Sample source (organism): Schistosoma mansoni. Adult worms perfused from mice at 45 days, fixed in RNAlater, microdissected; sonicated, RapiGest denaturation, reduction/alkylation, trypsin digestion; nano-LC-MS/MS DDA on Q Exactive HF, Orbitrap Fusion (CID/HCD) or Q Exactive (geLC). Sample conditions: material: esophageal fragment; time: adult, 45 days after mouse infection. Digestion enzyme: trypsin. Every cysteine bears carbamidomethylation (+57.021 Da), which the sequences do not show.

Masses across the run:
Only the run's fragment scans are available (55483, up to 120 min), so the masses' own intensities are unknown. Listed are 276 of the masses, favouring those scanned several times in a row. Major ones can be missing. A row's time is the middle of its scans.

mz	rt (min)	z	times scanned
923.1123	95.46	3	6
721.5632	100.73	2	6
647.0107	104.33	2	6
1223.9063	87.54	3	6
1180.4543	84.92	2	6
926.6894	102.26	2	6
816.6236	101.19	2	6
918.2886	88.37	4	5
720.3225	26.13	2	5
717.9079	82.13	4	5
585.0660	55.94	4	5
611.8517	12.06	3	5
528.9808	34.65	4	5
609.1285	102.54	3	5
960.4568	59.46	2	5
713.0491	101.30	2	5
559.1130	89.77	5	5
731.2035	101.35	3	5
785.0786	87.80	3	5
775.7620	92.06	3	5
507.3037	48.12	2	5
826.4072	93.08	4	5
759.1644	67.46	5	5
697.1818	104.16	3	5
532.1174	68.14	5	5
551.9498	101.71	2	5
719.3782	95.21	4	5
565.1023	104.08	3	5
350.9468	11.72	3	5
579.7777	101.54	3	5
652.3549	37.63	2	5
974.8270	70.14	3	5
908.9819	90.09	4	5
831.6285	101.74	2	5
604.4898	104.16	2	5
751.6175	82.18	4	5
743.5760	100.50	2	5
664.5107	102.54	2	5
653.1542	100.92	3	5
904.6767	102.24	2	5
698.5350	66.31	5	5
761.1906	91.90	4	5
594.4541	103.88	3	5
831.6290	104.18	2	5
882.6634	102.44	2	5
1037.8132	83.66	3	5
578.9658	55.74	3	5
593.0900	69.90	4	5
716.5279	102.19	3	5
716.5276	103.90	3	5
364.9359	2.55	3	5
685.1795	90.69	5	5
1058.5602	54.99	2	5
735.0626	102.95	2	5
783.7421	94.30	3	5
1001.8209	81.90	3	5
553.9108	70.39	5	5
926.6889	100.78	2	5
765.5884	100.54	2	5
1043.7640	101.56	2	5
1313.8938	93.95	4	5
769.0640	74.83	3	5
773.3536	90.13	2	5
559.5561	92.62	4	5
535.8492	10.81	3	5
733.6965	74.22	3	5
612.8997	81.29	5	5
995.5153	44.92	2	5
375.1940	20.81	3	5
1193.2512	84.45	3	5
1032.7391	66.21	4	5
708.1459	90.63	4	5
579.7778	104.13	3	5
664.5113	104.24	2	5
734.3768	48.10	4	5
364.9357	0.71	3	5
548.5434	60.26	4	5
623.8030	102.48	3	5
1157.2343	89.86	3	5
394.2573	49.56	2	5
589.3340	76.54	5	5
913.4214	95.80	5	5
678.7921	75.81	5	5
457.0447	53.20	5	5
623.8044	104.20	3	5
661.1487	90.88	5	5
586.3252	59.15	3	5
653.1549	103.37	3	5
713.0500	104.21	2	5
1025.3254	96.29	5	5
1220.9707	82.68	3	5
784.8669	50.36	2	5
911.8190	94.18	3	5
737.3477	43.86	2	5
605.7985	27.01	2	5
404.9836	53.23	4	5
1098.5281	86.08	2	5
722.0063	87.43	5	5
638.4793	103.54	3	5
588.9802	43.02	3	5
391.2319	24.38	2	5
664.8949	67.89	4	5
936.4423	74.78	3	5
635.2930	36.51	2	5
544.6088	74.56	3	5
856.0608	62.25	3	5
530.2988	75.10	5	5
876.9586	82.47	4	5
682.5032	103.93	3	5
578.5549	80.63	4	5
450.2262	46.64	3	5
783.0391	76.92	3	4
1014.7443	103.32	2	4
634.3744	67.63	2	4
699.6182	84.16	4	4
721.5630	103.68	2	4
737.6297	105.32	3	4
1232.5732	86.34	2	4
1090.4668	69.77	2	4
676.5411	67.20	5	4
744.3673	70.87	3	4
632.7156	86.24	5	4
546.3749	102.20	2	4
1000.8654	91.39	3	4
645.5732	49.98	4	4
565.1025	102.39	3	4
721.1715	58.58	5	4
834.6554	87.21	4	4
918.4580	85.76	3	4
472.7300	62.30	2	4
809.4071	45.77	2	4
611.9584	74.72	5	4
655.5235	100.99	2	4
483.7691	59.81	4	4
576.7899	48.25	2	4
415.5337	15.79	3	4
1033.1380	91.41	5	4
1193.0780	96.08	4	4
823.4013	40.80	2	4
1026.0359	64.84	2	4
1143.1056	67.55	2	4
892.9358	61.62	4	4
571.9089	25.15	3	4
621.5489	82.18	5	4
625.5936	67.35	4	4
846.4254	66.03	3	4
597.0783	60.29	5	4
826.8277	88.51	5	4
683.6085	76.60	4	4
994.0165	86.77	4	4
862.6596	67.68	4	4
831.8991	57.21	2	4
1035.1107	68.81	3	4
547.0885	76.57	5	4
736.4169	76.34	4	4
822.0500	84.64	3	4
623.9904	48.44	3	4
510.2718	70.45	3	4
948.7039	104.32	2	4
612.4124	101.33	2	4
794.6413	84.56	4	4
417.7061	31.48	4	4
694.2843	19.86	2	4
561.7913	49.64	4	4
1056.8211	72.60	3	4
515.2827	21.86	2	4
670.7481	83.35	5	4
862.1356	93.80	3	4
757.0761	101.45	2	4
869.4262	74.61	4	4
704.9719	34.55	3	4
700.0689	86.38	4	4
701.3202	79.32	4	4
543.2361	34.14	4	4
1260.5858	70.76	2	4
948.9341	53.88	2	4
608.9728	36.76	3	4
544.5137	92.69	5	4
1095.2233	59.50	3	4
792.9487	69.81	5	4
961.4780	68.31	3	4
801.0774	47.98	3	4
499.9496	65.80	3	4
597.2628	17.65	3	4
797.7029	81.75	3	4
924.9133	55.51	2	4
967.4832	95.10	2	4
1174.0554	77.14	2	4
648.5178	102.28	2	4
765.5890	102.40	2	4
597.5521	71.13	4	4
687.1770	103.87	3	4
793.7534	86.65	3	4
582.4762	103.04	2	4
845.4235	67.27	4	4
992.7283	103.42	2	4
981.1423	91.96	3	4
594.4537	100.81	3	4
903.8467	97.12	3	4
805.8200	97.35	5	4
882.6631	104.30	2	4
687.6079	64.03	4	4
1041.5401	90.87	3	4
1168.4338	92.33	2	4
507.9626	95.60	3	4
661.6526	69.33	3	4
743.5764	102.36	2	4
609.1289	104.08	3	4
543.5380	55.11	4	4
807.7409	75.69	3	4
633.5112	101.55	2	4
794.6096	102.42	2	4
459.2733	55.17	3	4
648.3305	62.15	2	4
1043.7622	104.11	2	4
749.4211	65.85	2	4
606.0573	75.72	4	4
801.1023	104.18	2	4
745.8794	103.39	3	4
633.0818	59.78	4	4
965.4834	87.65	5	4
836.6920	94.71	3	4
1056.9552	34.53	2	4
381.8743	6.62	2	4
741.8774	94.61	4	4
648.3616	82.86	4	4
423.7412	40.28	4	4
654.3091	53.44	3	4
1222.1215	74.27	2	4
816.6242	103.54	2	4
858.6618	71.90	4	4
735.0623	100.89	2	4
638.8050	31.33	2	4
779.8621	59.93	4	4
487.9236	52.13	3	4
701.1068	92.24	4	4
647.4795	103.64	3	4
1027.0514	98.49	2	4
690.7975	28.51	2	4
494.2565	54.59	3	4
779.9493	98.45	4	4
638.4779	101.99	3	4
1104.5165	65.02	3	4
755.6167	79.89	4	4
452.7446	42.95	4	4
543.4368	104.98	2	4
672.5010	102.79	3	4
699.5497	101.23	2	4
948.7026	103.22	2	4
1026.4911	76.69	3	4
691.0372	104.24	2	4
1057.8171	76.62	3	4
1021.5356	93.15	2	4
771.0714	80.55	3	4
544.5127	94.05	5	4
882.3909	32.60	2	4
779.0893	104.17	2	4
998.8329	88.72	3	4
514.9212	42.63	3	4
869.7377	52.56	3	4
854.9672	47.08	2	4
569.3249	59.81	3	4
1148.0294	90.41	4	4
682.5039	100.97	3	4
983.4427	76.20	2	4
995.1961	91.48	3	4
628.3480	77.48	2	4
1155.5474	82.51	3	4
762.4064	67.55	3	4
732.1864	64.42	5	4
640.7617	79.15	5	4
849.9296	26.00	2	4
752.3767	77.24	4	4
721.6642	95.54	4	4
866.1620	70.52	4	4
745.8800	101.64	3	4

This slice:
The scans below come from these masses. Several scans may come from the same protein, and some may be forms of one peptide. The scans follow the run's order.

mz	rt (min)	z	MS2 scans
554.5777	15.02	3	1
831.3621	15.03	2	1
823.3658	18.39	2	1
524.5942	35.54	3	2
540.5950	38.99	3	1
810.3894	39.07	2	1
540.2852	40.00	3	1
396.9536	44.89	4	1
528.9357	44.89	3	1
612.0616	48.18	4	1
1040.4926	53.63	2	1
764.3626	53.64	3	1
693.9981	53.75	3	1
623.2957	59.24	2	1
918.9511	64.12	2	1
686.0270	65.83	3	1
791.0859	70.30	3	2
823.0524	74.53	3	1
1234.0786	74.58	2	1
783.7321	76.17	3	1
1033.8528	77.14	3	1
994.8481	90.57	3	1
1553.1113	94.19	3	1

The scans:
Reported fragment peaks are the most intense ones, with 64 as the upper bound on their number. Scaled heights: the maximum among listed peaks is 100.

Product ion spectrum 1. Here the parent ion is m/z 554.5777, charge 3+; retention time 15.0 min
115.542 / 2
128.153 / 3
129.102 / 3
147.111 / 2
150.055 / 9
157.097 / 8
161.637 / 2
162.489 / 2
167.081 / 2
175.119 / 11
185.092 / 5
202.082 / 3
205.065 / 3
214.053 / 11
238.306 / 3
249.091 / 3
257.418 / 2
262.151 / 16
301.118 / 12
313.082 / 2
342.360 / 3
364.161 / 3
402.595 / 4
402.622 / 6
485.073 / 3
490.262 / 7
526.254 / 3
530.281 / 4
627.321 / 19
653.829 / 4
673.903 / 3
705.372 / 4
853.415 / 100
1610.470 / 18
Sequences that fit:
1) TM[Oxidation]GSSNSQPEHVESR, probability 0.90
Protein: Coatomer subunit alpha (A0A5K4F234)
Peak labels: y1 (175.119), y2 (262.151), y4 (490.262), y5 (627.321), y7 (853.415), b2 (249.091), b2-CH4SO (185.092), int. SN (202.082), int. M[Oxidation]G (205.065), int. PEH (364.161)

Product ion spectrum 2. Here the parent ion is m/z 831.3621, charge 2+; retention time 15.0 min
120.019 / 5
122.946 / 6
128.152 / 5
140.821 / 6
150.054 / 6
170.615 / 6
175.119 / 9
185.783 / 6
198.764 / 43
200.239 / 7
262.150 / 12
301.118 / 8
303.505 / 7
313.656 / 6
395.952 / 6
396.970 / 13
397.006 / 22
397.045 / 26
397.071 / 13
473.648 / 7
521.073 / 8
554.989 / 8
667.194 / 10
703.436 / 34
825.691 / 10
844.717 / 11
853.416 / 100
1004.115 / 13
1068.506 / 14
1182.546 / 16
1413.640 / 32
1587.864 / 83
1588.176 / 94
The same neutral mass as scan 1, at another charge and at about the same time. Recurring here: that scan's y1, y2 and y7.
Sequences that fit:
1) TM[Oxidation]GSSNSQPEHVESR, probability 0.90
Protein: Coatomer subunit alpha (A0A5K4F234)
Peak labels: y1 (175.119), y2 (262.150), y7 (853.416), y9 (1068.506), y10 (1182.546), y13 (1413.640)

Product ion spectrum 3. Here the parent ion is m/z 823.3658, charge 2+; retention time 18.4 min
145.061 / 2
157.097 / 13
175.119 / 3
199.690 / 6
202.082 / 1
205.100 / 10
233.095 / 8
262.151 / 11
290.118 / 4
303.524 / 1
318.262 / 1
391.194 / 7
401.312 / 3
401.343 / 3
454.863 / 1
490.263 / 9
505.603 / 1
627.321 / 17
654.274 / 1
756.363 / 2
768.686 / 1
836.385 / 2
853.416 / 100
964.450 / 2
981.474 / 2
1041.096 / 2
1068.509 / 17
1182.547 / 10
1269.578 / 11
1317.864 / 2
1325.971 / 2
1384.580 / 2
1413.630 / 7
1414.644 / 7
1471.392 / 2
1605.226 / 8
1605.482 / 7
Against scan 2, this peptide measures about 15.99 Da lighter. Shared peaks include that scan's y1, y2, y7, y9, y10 and y13.
Sequences that fit:
1) TMGSSNSQPEHVESR, probability 0.99
Protein: Coatomer subunit alpha (A0A5K4F234)
Peak labels: y1 (175.119), y2 (262.151), y3 (391.194), y4 (490.263), y5 (627.321), y6 (756.363), y7 (853.416), y8 (981.474), y9 (1068.509), y10 (1182.547), y11 (1269.578), y13 (1413.630), b2 (233.095), b3 (290.118), b13 (1384.580), y7-NH3 (836.385), y8-NH3 (964.450), a2 (205.100), int. GS (145.061), int. SN (202.082), y13+i (1414.644)

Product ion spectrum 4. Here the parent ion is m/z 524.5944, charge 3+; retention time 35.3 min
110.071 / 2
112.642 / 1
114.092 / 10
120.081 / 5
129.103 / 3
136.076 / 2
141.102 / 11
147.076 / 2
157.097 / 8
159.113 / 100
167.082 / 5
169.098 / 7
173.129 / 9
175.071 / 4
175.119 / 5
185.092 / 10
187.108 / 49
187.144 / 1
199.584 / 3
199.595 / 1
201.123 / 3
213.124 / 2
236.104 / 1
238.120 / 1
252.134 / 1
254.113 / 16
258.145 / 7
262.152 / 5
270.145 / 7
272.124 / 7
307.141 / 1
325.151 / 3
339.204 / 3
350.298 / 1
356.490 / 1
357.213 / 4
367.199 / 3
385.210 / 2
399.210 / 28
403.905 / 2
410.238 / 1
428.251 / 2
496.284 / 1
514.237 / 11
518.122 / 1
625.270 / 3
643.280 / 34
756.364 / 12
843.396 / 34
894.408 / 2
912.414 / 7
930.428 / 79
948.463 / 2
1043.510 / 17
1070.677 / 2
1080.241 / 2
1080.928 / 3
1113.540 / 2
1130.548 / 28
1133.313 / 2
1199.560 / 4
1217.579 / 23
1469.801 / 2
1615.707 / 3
Sequences that fit:
1) SVAPSSLSSIEDHSR, probability 0.99
Protein: Coatomer subunit alpha (A0A5K4F234)
Peak labels: y1 (175.119), y2 (262.152), y3 (399.210), y4 (514.237), y5 (643.280), y6 (756.364), y7 (843.396), y8 (930.428), y9 (1043.510), y10 (1130.548), y11 (1217.579), b2 (187.108), b3 (258.145), y5-H2O (625.270), y8-H2O (912.414), y11-H2O (1199.560), b2-H2O (169.098), a2 (159.113), int. SS-CO (147.076), int. PS-CO (157.097), int. PS-H2O (167.082), int. SL-CO (173.129), int. SS (175.071), int. PS (185.092), int. SL (201.123), int. PSS-H2O (254.113), int. PSS (272.124), int. PSSL (385.210), imm(H) (110.071)

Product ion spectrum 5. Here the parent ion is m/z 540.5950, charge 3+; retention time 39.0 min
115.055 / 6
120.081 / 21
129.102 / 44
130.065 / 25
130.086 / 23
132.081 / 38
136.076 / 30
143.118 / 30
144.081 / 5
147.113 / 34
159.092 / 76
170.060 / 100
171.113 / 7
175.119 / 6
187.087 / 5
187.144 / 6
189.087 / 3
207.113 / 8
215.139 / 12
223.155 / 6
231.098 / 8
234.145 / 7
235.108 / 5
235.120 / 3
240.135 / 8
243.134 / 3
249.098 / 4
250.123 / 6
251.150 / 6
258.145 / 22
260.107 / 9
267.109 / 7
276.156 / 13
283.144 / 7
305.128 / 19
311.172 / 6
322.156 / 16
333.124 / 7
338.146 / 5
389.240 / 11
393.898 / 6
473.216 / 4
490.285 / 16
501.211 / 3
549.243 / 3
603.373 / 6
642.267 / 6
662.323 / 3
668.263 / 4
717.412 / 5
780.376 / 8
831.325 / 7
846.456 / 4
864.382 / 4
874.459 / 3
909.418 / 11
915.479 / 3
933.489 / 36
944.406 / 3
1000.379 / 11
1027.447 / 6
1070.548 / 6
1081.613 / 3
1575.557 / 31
Sequences that fit:
1) WYAEHSENLTLEK, probability 0.99
Protein: NADH dehydrogenase [ubiquinone] 1 alpha subcomplex subunit 12 (G4LYT5)
Peak labels: y1 (147.113), y2 (276.156), y3 (389.240), y4 (490.285), y5 (603.373), y6 (717.412), y7 (846.456), y8 (933.489), y9 (1070.548), y1-H2O (129.102), y1-NH3 (130.086), y2-H2O (258.145), y8-H2O (915.479), b8-NH3 (1000.379), a2 (322.156), int. AEH (338.146), int. YAEH (501.211), imm(Y) (136.076), imm(W) (159.092)

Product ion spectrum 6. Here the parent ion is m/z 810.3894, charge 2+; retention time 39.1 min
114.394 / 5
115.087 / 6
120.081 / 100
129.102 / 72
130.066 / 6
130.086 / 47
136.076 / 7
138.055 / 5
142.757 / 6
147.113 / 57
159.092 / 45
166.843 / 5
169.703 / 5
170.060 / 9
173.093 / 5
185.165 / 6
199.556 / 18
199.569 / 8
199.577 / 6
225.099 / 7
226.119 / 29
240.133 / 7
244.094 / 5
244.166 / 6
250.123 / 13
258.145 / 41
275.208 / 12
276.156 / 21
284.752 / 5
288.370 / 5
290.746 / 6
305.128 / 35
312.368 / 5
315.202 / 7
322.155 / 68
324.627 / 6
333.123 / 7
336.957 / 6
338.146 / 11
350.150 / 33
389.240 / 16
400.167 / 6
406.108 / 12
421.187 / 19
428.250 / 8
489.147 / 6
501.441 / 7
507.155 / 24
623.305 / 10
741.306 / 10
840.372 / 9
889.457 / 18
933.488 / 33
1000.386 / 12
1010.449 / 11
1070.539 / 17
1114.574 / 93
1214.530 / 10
Same neutral mass as scan 5, at another charge and at about the same time. Shared peaks include scan 5's y1, y2, y3, y8 and y9.
Sequences that fit:
1) WYAEHSENLTLEK, probability 0.99
Protein: NADH dehydrogenase [ubiquinone] 1 alpha subcomplex subunit 12 (G4LYT5)
Peak labels: y1 (147.113), y2 (276.156), y3 (389.240), y8 (933.488), y9 (1070.539), b2 (350.150), b3 (421.187), y1-H2O (129.102), y1-NH3 (130.086), y2-H2O (258.145), b8-NH3 (1000.386), a2 (322.155), int. AEH (338.146), imm(Y) (136.076), imm(W) (159.092)

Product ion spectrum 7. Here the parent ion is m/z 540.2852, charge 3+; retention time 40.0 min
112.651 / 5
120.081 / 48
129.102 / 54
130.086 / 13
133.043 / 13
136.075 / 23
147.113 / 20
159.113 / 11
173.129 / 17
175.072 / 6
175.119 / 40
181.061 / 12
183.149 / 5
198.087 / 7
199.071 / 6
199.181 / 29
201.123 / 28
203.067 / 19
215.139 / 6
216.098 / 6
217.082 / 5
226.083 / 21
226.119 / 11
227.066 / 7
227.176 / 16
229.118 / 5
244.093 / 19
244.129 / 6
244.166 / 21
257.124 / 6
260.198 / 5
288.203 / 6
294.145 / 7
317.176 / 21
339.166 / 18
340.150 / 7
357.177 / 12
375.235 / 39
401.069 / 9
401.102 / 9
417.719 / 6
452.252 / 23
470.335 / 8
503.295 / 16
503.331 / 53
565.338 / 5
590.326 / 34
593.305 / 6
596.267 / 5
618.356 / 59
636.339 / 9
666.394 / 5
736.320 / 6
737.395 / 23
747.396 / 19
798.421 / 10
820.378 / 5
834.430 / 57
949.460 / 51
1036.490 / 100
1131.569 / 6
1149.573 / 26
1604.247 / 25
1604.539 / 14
Sequences that fit:
1) QDLLLSDSEDKSIR, probability 0.90
Protein: Coatomer subunit alpha (A0A5K4F234)
Peak labels: y1 (175.119), y2 (288.203), y3 (375.235), y4 (503.331), y5 (618.356), y6 (747.396), y7 (834.430), y7^2 (417.719), y8 (949.460), y9 (1036.490), y10 (1149.573), b2 (244.093), b3 (357.177), y10-H2O (1131.569), b2-H2O (226.083), b2-NH3 (227.066), b3-H2O (339.166), b3-NH3 (340.150), b4-H2O (452.252), b5-H2O (565.338), a2 (216.098), int. LS-CO (173.129), int. SD-CO (175.072), int. SE-H2O (199.071), int. LL-CO (199.181), int. LS (201.123), int. SD (203.067), int. SE (217.082), int. LL (227.176), int. DL (229.118), int. DK (244.129)

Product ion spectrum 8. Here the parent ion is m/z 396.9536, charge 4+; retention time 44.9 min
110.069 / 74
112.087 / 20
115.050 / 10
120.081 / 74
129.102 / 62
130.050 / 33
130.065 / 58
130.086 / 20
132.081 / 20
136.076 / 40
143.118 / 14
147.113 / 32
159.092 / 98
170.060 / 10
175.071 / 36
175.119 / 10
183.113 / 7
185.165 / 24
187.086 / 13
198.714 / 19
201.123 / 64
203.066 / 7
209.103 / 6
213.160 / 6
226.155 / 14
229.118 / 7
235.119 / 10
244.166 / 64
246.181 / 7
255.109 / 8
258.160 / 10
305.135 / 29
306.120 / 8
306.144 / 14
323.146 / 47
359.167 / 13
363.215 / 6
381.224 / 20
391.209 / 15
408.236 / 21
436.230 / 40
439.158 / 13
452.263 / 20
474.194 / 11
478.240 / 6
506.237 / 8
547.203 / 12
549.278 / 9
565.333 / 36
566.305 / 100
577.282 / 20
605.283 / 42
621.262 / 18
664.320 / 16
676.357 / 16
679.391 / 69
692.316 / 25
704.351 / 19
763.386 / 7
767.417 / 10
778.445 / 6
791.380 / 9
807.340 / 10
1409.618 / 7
Sequences that fit:
1) DSDRFWVLNAHPK, probability 0.99
Protein: Coatomer subunit alpha (A0A5K4F234)
Peak labels: y1 (147.113), y2 (244.166), y3 (381.224), y4 (452.263), y5 (566.305), y6 (679.391), b2 (203.066), b4 (474.194), b5 (621.262), b6 (807.340), y1-H2O (129.102), y1-NH3 (130.086), y2-H2O (226.155), y3-H2O (363.215), y5-NH3 (549.278), a2 (175.071), int. VL-CO (185.165), int. AH (209.103), int. VL (213.160), int. HP (235.119), int. NAH (323.146), int. SDR (359.167), int. LNAH (436.230), int. SDRF (506.237), int. DRFW (605.283), imm(R-NH3) (112.087), imm(F) (120.081), imm(W) (159.092)

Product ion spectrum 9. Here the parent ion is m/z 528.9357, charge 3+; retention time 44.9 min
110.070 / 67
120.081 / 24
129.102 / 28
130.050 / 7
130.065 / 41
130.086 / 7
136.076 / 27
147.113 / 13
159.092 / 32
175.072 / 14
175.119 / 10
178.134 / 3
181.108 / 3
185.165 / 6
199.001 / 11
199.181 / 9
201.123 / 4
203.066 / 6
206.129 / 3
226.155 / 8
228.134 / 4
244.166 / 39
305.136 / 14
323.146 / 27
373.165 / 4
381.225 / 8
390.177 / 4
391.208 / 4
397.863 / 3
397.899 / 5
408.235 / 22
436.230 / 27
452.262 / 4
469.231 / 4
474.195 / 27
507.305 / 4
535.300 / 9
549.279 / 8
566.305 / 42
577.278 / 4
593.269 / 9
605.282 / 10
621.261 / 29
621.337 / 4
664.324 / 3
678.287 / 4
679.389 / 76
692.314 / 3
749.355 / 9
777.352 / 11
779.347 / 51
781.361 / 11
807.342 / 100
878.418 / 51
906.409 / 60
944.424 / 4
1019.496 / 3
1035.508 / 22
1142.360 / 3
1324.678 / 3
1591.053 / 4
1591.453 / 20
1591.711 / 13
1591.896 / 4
Same neutral mass as scan 8, in a different charge state and at about the same time. Recurring here: scan 8's b5, b6, y1, y2, y3, y4, y5 and y6.
Sequences that fit:
1) DSDRFWVLNAHPK, probability 0.99
Protein: Coatomer subunit alpha (A0A5K4F234)
Peak labels: y1 (147.113), y2 (244.166), y3 (381.225), y4 (452.262), y5 (566.305), y6 (679.389), b2 (203.066), b4 (474.195), b5 (621.261), b6 (807.342), b7 (906.409), b8 (1019.496), y1-H2O (129.102), y1-NH3 (130.086), y2-H2O (226.155), y5-NH3 (549.279), a2 (175.072), a5 (593.269), a6 (779.347), a7 (878.418), int. LN (228.134), int. NAH (323.146), int. LNAH (436.230), int. DRFW (605.282), imm(H) (110.070), imm(F) (120.081), imm(W) (159.092)

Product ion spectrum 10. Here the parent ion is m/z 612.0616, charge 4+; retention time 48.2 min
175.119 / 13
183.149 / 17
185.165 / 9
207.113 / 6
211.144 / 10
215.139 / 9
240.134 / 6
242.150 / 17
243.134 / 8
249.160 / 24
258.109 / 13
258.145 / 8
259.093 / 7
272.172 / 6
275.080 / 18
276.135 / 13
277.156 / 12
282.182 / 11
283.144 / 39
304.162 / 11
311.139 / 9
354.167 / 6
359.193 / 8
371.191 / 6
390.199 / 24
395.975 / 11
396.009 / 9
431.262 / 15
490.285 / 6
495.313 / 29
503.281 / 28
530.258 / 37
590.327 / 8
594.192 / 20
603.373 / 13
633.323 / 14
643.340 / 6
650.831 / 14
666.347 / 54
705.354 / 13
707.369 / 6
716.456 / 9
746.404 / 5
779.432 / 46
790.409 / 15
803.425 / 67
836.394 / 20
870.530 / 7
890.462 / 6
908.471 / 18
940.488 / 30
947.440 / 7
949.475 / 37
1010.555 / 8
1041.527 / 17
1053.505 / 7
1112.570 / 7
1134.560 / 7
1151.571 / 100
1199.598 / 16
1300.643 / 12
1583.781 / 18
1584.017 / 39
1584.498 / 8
Sequences that fit:
1) NCGQKPLAYLTSATHGLQQETK, probability 0.90
Protein: Coatomer subunit alpha (A0A5K4F234)
Peak labels: y5 (633.323), y6 (746.404), y7 (803.425), y8 (940.488), y9 (1041.527), y10 (1112.570), y11 (1199.598), y12 (1300.643), y12^2 (650.831), y13^2 (707.369), b2 (275.080), y3-H2O (359.193)

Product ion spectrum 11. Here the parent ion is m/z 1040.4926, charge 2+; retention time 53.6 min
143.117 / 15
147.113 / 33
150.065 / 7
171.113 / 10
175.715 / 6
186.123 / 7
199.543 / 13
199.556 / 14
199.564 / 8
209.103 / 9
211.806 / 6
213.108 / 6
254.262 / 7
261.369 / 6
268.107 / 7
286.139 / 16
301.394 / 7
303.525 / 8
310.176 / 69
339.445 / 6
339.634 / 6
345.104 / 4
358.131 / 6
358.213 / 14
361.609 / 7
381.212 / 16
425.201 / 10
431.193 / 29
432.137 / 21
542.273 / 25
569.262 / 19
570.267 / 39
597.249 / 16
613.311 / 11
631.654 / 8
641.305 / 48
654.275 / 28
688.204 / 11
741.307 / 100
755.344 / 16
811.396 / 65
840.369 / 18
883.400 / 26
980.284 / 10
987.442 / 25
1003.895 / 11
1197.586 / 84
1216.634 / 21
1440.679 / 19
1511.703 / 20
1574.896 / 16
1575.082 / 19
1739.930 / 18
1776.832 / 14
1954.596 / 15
Sequences that fit:
1) GIDFHANQPLFVSGGDDYK, probability 0.99
Protein: Coatomer subunit alpha (A0A5K4F234)
Peak labels: y1 (147.113), y2 (310.176), y3 (425.201), y5 (597.249), y6 (654.275), y7 (741.307), y8 (840.369), y9 (987.442), y11 (1197.586), b2 (171.113), b3 (286.139), b5 (570.267), b6 (641.305), b7 (755.344), b8 (883.400), y16-H2O (1776.832), a2 (143.117), a5 (542.273), a6 (613.311), int. HA (209.103), int. GGDD (345.104), int. PLF (358.213)

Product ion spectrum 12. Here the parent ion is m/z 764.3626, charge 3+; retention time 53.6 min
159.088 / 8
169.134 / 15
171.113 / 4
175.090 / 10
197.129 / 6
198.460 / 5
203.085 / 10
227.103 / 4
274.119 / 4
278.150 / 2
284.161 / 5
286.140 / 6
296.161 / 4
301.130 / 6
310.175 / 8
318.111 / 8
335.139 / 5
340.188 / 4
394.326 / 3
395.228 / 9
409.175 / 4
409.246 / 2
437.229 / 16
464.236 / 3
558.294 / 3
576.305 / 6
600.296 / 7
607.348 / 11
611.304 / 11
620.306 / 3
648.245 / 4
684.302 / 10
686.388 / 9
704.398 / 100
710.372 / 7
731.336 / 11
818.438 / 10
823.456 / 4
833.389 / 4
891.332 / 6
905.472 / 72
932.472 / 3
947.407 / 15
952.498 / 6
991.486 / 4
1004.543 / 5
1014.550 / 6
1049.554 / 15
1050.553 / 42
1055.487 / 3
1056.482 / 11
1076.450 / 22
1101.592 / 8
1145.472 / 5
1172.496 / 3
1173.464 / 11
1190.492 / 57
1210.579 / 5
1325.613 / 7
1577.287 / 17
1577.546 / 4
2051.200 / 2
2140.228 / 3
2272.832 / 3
Sequences that fit:
1) WLHYMTDENPVSNPPTVYK, probability 0.99
Protein: NADH dehydrogenase [ubiquinone] 1 alpha subcomplex subunit 12 (G4LYT5)
Peak labels: y2 (310.175), y3 (409.246), y5 (607.348), y6 (704.398), y7 (818.438), y8 (905.472), y9 (1004.543), y10 (1101.592), b3 (437.229), b4 (600.296), b5 (731.336), b7 (947.407), b8 (1076.450), b9 (1190.492), y6-H2O (686.388), b9-NH3 (1173.464), int. PV-CO (169.134), int. PV (197.129), int. PPT-H2O (278.150), int. PVS (284.161), int. PPT (296.161), int. HY (301.130), int. PPTV (395.228), int. PPTVY (558.294)
Probable co-eluting peptide: AMDCPELVFDTTK (2+), giving b2 (203.085), b3 (318.111), y4 (464.236), y5 (611.304), y6 (710.372), y7 (823.456), y8 (952.498), y9 (1049.554)

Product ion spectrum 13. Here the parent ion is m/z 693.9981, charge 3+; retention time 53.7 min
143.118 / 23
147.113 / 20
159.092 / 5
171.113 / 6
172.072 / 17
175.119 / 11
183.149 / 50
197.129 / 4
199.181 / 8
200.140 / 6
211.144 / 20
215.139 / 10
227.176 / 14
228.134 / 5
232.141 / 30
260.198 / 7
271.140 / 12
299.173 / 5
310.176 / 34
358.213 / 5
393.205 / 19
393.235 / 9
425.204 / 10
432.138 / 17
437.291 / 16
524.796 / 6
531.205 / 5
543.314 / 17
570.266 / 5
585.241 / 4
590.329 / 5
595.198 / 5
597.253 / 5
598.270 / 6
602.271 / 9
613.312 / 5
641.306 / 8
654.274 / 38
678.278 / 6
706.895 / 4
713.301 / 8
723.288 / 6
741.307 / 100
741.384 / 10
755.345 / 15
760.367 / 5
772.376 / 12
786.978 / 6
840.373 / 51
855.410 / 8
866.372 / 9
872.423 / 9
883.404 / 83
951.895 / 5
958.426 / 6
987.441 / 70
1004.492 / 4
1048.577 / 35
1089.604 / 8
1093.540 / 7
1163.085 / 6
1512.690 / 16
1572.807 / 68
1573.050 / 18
Same neutral mass as scan 11, at another charge and at about the same time. The peaks in common include that scan's y1, y2, y3, y5, y6, y7, y8 and y9.
Sequences that fit:
1) GIDFHANQPLFVSGGDDYK, probability 0.99
Protein: Coatomer subunit alpha (A0A5K4F234)
Peak labels: y1 (147.113), y2 (310.176), y3 (425.204), y5 (597.253), y6 (654.274), y7 (741.307), y8 (840.373), y9 (987.441), b2 (171.113), b5 (570.266), b6 (641.306), b7 (755.345), b8 (883.404), b10 (1093.540), y7-H2O (723.288), b8-NH3 (866.372), b18-H2O^2 (958.426), a2 (143.118), a6 (613.312), a8 (855.410), int. PL-CO (183.149), int. PL (211.144), int. PLF (358.213)

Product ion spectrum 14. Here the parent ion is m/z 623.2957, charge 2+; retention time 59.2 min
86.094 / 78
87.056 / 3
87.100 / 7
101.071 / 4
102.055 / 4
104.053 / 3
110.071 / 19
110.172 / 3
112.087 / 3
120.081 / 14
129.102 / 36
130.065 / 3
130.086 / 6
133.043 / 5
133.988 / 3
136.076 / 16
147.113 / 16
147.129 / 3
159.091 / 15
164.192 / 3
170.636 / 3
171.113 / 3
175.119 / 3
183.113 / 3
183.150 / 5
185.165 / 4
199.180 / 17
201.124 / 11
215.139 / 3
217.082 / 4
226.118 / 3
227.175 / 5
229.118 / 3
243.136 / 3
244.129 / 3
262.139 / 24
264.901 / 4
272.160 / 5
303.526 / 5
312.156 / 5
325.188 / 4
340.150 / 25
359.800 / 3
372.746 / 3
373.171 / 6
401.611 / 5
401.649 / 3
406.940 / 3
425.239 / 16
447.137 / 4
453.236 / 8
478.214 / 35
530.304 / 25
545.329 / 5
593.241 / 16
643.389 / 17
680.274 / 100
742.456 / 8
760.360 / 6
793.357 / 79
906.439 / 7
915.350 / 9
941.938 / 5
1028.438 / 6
Sequences that fit:
1) [Gln->pyro-Glu]-QDLLLSDSEDK, probability 0.99
Protein: Coatomer subunit alpha (A0A5K4F234)
Peak labels: y1 (147.113), y2 (262.139), y4 (478.214), y5 (593.241), y6 (680.274), y7 (793.357), y8 (906.439), b3 (340.150), b4 (453.236), y1-H2O (129.102), y1-NH3 (130.086), y2-H2O (244.129), y3-H2O (373.171), a3 (312.156), a4 (425.239), int. LS-H2O (183.113), int. LL-CO (199.180), int. LS (201.124), int. SE (217.082), int. LL (227.175), int. DL (229.118), int. DSED (447.137), imm(L/I) (86.094), imm(Q) (101.071), imm(E) (102.055)

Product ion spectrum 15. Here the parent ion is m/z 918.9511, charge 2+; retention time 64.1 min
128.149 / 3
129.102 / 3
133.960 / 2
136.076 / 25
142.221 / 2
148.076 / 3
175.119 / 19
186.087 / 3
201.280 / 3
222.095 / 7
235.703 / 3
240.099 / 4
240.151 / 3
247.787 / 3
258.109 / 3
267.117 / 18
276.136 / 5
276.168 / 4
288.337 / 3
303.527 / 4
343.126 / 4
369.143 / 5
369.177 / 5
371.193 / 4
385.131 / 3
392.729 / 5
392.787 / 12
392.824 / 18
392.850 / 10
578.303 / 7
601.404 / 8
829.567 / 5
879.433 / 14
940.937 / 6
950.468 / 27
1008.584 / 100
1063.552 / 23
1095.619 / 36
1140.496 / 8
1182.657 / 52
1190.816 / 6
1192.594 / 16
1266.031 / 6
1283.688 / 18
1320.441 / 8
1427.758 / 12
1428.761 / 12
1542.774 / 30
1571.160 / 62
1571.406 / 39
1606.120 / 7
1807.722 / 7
Sequences that fit:
1) MYDGSTSSPYFTIIVR, probability 0.90
Protein: Putative hect E3 ubiquitin ligase (A0A5K4EPN5)
Peak labels: y1 (175.119), y5 (601.404), y8 (1008.584), y9 (1095.619), y10 (1182.657), y11 (1283.688), y13 (1427.758), y14 (1542.774), a2 (267.117), imm(Y) (136.076), y13+i (1428.761)

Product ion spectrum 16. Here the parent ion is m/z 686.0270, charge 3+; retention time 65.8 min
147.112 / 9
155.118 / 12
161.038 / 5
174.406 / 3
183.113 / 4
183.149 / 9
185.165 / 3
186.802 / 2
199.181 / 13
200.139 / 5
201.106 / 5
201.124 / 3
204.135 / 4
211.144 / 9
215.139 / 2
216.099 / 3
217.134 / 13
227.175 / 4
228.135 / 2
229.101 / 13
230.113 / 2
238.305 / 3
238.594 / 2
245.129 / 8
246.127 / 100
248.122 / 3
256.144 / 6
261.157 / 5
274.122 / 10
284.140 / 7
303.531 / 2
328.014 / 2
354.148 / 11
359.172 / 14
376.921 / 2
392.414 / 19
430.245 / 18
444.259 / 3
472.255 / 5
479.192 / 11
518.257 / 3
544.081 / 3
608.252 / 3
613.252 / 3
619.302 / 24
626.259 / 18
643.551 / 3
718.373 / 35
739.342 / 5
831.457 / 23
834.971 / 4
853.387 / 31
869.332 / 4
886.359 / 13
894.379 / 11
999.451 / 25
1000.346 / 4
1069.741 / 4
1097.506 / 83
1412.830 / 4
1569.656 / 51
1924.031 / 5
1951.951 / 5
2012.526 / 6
Sequences that fit:
1) IIPLMEDGENIIVTQENK, probability 0.90
Protein: Putative hect E3 ubiquitin ligase (A0A5K4EPN5)
Peak labels: y1 (147.112), y2 (261.157), y4 (518.257), y5 (619.302), y6 (718.373), y7 (831.457), b2 (227.175), a2 (199.181)
Probable co-eluting peptide: CLPFNLFCDGK (2+), giving y2 (204.135), b2 (274.122), y4 (479.192), y5 (626.259), y6 (739.342), y7 (853.387), y9 (1097.506)

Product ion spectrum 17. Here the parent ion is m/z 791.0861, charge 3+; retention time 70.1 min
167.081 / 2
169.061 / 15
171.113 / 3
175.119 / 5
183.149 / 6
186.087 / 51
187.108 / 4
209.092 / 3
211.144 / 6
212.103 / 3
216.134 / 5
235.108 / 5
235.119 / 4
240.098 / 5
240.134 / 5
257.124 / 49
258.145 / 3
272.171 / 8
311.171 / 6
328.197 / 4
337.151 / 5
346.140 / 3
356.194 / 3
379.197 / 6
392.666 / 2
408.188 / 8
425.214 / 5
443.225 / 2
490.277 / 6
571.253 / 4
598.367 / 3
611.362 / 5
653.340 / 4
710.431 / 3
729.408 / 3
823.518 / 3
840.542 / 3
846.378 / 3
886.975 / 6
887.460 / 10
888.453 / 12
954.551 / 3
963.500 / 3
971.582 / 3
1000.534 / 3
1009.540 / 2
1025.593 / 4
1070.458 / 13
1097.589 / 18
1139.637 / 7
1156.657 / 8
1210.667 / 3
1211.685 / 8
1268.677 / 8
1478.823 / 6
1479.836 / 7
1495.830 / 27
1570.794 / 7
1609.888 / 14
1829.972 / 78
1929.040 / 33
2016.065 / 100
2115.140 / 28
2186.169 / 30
Sequences that fit:
1) GQAVSVGYNPIENAMLVLSRPR, probability 0.90
Protein: Coatomer subunit alpha (A0A5K4F234)
Peak labels: y1 (175.119), y2 (272.171), y7 (840.542), y8 (971.582), y10 (1156.657), y13 (1495.830), y14 (1609.888), y15^2 (886.975), y16 (1829.972), y17 (1929.040), y18 (2016.065), y19 (2115.140), y20 (2186.169), b2 (186.087), b3 (257.124), b4 (356.194), b5 (443.225), y5-NH3 (611.362), y6-NH3 (710.431), y7-NH3 (823.518), y8-NH3 (954.551), y9-NH3 (1025.593), y10-NH3 (1139.637), y11-NH3 (1268.677), y13-NH3 (1478.823), b2-NH3 (169.061), b3-NH3 (240.098), b5-H2O (425.214), a4 (328.197), int. AV (171.113), int. PI-CO (183.149), int. VS (187.108), int. PI (211.144), int. NP (212.103), int. AVS-H2O (240.134), int. AVS (258.145), y13-NH3+i (1479.836)
Probable co-eluting peptide: SKYPLITGSLVLPIPHYPAFR (3+), giving b2 (216.134), b3 (379.197), y4 (490.277), y5 (653.340), y8 (1000.534), y9 (1097.589), y10 (1210.667)

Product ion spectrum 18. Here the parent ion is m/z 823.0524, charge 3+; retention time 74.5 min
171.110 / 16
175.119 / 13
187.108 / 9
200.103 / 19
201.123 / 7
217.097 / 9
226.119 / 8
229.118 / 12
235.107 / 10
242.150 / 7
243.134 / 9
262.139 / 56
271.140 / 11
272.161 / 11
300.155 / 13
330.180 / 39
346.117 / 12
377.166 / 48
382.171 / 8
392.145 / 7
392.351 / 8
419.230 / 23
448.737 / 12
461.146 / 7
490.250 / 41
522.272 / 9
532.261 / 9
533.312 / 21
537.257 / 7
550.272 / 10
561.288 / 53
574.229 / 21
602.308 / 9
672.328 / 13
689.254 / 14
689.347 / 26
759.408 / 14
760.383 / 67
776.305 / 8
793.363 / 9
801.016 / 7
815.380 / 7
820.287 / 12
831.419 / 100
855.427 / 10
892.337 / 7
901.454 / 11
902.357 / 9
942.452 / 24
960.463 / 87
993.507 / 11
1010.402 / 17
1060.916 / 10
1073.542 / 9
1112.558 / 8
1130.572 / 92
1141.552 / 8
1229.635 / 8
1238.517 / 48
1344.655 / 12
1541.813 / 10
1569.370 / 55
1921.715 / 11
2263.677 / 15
Sequences that fit:
1) FSLAMDCGQLDVGLEAAQALDDK, probability 0.99
Protein: Coatomer subunit alpha (A0A5K4F234)
Peak labels: y2 (262.139), y3 (377.166), y4 (490.250), y5 (561.288), y6 (689.347), y7 (760.383), y8 (831.419), y9 (960.463), y10 (1073.542), y11 (1130.572), y12 (1229.635), y13 (1344.655), b2 (235.107), b4 (419.230), b5 (550.272), b9 (1010.402), b11 (1238.517), y9-H2O (942.452), y11-H2O (1112.558), b2-H2O (217.097), b3-H2O (330.180), b5-H2O (532.261), a5 (522.272), int. AQ (200.103), int. SL (201.123), int. LD (229.118), int. QL (242.150), int. LE (243.134), int. AAQ (271.140), int. SLA (272.161), int. GLE (300.155), int. CGQ (346.117), int. DCGQ (461.146)

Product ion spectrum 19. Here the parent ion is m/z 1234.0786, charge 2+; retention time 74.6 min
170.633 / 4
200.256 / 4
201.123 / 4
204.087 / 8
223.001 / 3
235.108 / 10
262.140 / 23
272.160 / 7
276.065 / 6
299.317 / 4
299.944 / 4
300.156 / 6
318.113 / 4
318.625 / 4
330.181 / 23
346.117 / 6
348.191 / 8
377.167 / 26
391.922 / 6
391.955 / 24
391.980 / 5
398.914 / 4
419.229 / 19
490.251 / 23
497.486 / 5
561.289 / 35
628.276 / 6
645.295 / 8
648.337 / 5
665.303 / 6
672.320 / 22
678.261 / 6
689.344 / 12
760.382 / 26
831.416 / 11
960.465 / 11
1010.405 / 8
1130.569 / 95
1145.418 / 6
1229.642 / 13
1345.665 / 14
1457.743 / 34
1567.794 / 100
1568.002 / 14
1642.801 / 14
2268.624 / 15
The same neutral mass as scan 18, at another charge and at about the same time. The peaks in common include that scan's y4, y5, y6, y7, y8, y9, y11 and y12.
Sequences that fit:
1) FSLAMDCGQLDVGLEAAQALDDK, probability 0.99
Protein: Coatomer subunit alpha (A0A5K4F234)
Peak labels: y2 (262.140), y3 (377.167), y4 (490.251), y5 (561.289), y6 (689.344), y7 (760.382), y8 (831.416), y9 (960.465), y11 (1130.569), y12 (1229.642), y14 (1457.743), b2 (235.108), b3 (348.191), b4 (419.229), b6 (665.303), b9 (1010.405), y6-NH3 (672.320), y15-H2O (1567.794), b3-H2O (330.181), int. SL (201.123), int. SLA (272.160), int. DC (276.065), int. GLE (300.156), int. AMD (318.113), int. CGQ (346.117)

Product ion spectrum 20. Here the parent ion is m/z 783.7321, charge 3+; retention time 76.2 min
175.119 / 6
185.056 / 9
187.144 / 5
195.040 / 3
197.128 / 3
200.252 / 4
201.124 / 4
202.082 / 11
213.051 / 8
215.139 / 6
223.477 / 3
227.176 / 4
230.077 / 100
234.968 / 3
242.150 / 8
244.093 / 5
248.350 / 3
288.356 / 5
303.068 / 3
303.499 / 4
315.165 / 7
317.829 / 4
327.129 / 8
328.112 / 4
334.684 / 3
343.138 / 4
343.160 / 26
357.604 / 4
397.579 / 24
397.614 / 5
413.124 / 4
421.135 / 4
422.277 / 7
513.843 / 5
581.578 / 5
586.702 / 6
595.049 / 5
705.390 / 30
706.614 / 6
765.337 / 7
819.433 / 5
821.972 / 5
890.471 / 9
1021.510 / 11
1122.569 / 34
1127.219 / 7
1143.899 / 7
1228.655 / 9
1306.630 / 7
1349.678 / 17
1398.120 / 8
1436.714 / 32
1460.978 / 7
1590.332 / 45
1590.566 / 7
Sequences that fit:
1) DNILQDTLSNLTMANPADFKK, probability 0.99
Protein: Putative hect E3 ubiquitin ligase (A0A5K4EPN5)
Peak labels: y3 (422.277), y6 (705.390), y7 (819.433), y8 (890.471), y9 (1021.510), y12 (1349.678), y13 (1436.714), b2 (230.077), b3 (343.160), b2-NH3 (213.051), a2 (202.082), a3 (315.165), int. TL-CO (187.144), int. TL-H2O (197.128), int. LS (201.124), int. TL (215.139), int. IL (227.176), int. LQ (242.150), int. QD (244.093)

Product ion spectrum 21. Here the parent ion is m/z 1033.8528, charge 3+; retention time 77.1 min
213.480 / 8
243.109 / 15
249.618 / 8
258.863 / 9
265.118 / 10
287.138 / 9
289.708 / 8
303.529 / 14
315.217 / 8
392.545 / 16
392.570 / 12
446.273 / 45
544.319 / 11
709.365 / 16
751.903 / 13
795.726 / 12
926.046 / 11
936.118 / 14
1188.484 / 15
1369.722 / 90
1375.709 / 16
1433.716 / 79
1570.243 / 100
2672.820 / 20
Sequences that fit: no confident match

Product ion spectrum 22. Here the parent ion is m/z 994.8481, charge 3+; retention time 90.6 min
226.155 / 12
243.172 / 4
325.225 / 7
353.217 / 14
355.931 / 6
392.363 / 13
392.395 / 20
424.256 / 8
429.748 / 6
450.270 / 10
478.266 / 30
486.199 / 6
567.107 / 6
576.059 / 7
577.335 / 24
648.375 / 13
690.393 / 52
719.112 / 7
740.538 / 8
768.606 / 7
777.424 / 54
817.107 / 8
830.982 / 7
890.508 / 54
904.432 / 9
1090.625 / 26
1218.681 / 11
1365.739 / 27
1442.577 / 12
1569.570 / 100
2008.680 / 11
Sequences that fit:
1) LTMQQAMSQAQQSAIFQSLLSPFIGTR, probability 0.60
Protein: Putative hect E3 ubiquitin ligase (A0A5K4EPN5), if the peptide is right
Peak labels: y6 (690.393), y7 (777.424), y8 (890.508), y10 (1090.625), y11 (1218.681), y12 (1365.739)

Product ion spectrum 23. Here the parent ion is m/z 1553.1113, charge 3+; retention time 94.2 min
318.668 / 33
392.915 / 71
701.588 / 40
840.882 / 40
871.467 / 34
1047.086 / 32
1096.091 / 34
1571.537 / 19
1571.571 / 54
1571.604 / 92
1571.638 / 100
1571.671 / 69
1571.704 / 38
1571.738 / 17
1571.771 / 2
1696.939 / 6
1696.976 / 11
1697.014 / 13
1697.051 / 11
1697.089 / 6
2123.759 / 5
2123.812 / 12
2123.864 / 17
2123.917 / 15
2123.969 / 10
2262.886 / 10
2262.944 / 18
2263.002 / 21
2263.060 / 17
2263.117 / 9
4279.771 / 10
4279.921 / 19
Sequences that fit: no reliable match

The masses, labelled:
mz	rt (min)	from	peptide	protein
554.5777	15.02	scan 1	TM[Oxidation]GSSNSQPEHVESR	Coatomer subunit alpha (A0A5K4F234)
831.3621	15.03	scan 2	TM[Oxidation]GSSNSQPEHVESR	Coatomer subunit alpha (A0A5K4F234)
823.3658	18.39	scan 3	TMGSSNSQPEHVESR	Coatomer subunit alpha (A0A5K4F234)
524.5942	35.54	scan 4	SVAPSSLSSIEDHSR	Coatomer subunit alpha (A0A5K4F234)
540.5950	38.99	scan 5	WYAEHSENLTLEK	NADH dehydrogenase [ubiquinone] 1 alpha subcomplex subunit 12 (G4LYT5)
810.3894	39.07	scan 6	WYAEHSENLTLEK	NADH dehydrogenase [ubiquinone] 1 alpha subcomplex subunit 12 (G4LYT5)
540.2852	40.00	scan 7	QDLLLSDSEDKSIR	Coatomer subunit alpha (A0A5K4F234)
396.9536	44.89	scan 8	DSDRFWVLNAHPK	Coatomer subunit alpha (A0A5K4F234)
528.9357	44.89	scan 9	DSDRFWVLNAHPK	Coatomer subunit alpha (A0A5K4F234)
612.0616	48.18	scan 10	NCGQKPLAYLTSATHGLQQETK	Coatomer subunit alpha (A0A5K4F234)
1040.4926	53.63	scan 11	GIDFHANQPLFVSGGDDYK	Coatomer subunit alpha (A0A5K4F234)
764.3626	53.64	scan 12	WLHYMTDENPVSNPPTVYK	NADH dehydrogenase [ubiquinone] 1 alpha subcomplex subunit 12 (G4LYT5)
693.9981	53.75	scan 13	GIDFHANQPLFVSGGDDYK	Coatomer subunit alpha (A0A5K4F234)
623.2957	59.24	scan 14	[Gln->pyro-Glu]-QDLLLSDSEDK	Coatomer subunit alpha (A0A5K4F234)
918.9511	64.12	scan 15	MYDGSTSSPYFTIIVR	Putative hect E3 ubiquitin ligase (A0A5K4EPN5)
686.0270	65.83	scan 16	IIPLMEDGENIIVTQENK	Putative hect E3 ubiquitin ligase (A0A5K4EPN5)
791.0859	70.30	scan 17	GQAVSVGYNPIENAMLVLSRPR	Coatomer subunit alpha (A0A5K4F234)
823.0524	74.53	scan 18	FSLAMDCGQLDVGLEAAQALDDK	Coatomer subunit alpha (A0A5K4F234)
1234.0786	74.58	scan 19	FSLAMDCGQLDVGLEAAQALDDK	Coatomer subunit alpha (A0A5K4F234)
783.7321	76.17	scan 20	DNILQDTLSNLTMANPADFKK	Putative hect E3 ubiquitin ligase (A0A5K4EPN5)
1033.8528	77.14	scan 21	unassigned	-
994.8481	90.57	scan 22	LTMQQAMSQAQQSAIFQSLLSPFIGTR (uncertain)	Putative hect E3 ubiquitin ligase (A0A5K4EPN5), if the peptide is right
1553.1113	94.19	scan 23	unassigned	-

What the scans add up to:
- Scans 1, 2, 3, 4, 7, 8, 9, 10, 11, 13, 14, 17, 18 and 19: 9 peptides of Coatomer subunit alpha (A0A5K4F234). These scans cover residues 58-76, 173-187, 282-295, 311-323, 383-404, 432-446, 685-707 and 787-808 of its 1306 residues.
- Scans 5, 6 and 12: 2 peptides of NADH dehydrogenase [ubiquinone] 1 alpha subcomplex subunit 12 (G4LYT5). These scans cover residues 84-115 of its 136 residues.
- Scans 15, 16 and 20: 3 peptides of Putative hect E3 ubiquitin ligase (A0A5K4EPN5). These scans cover residues 869-884, 886-906 and 1046-1063 of its 1228 residues. Scan 22 may belong here too.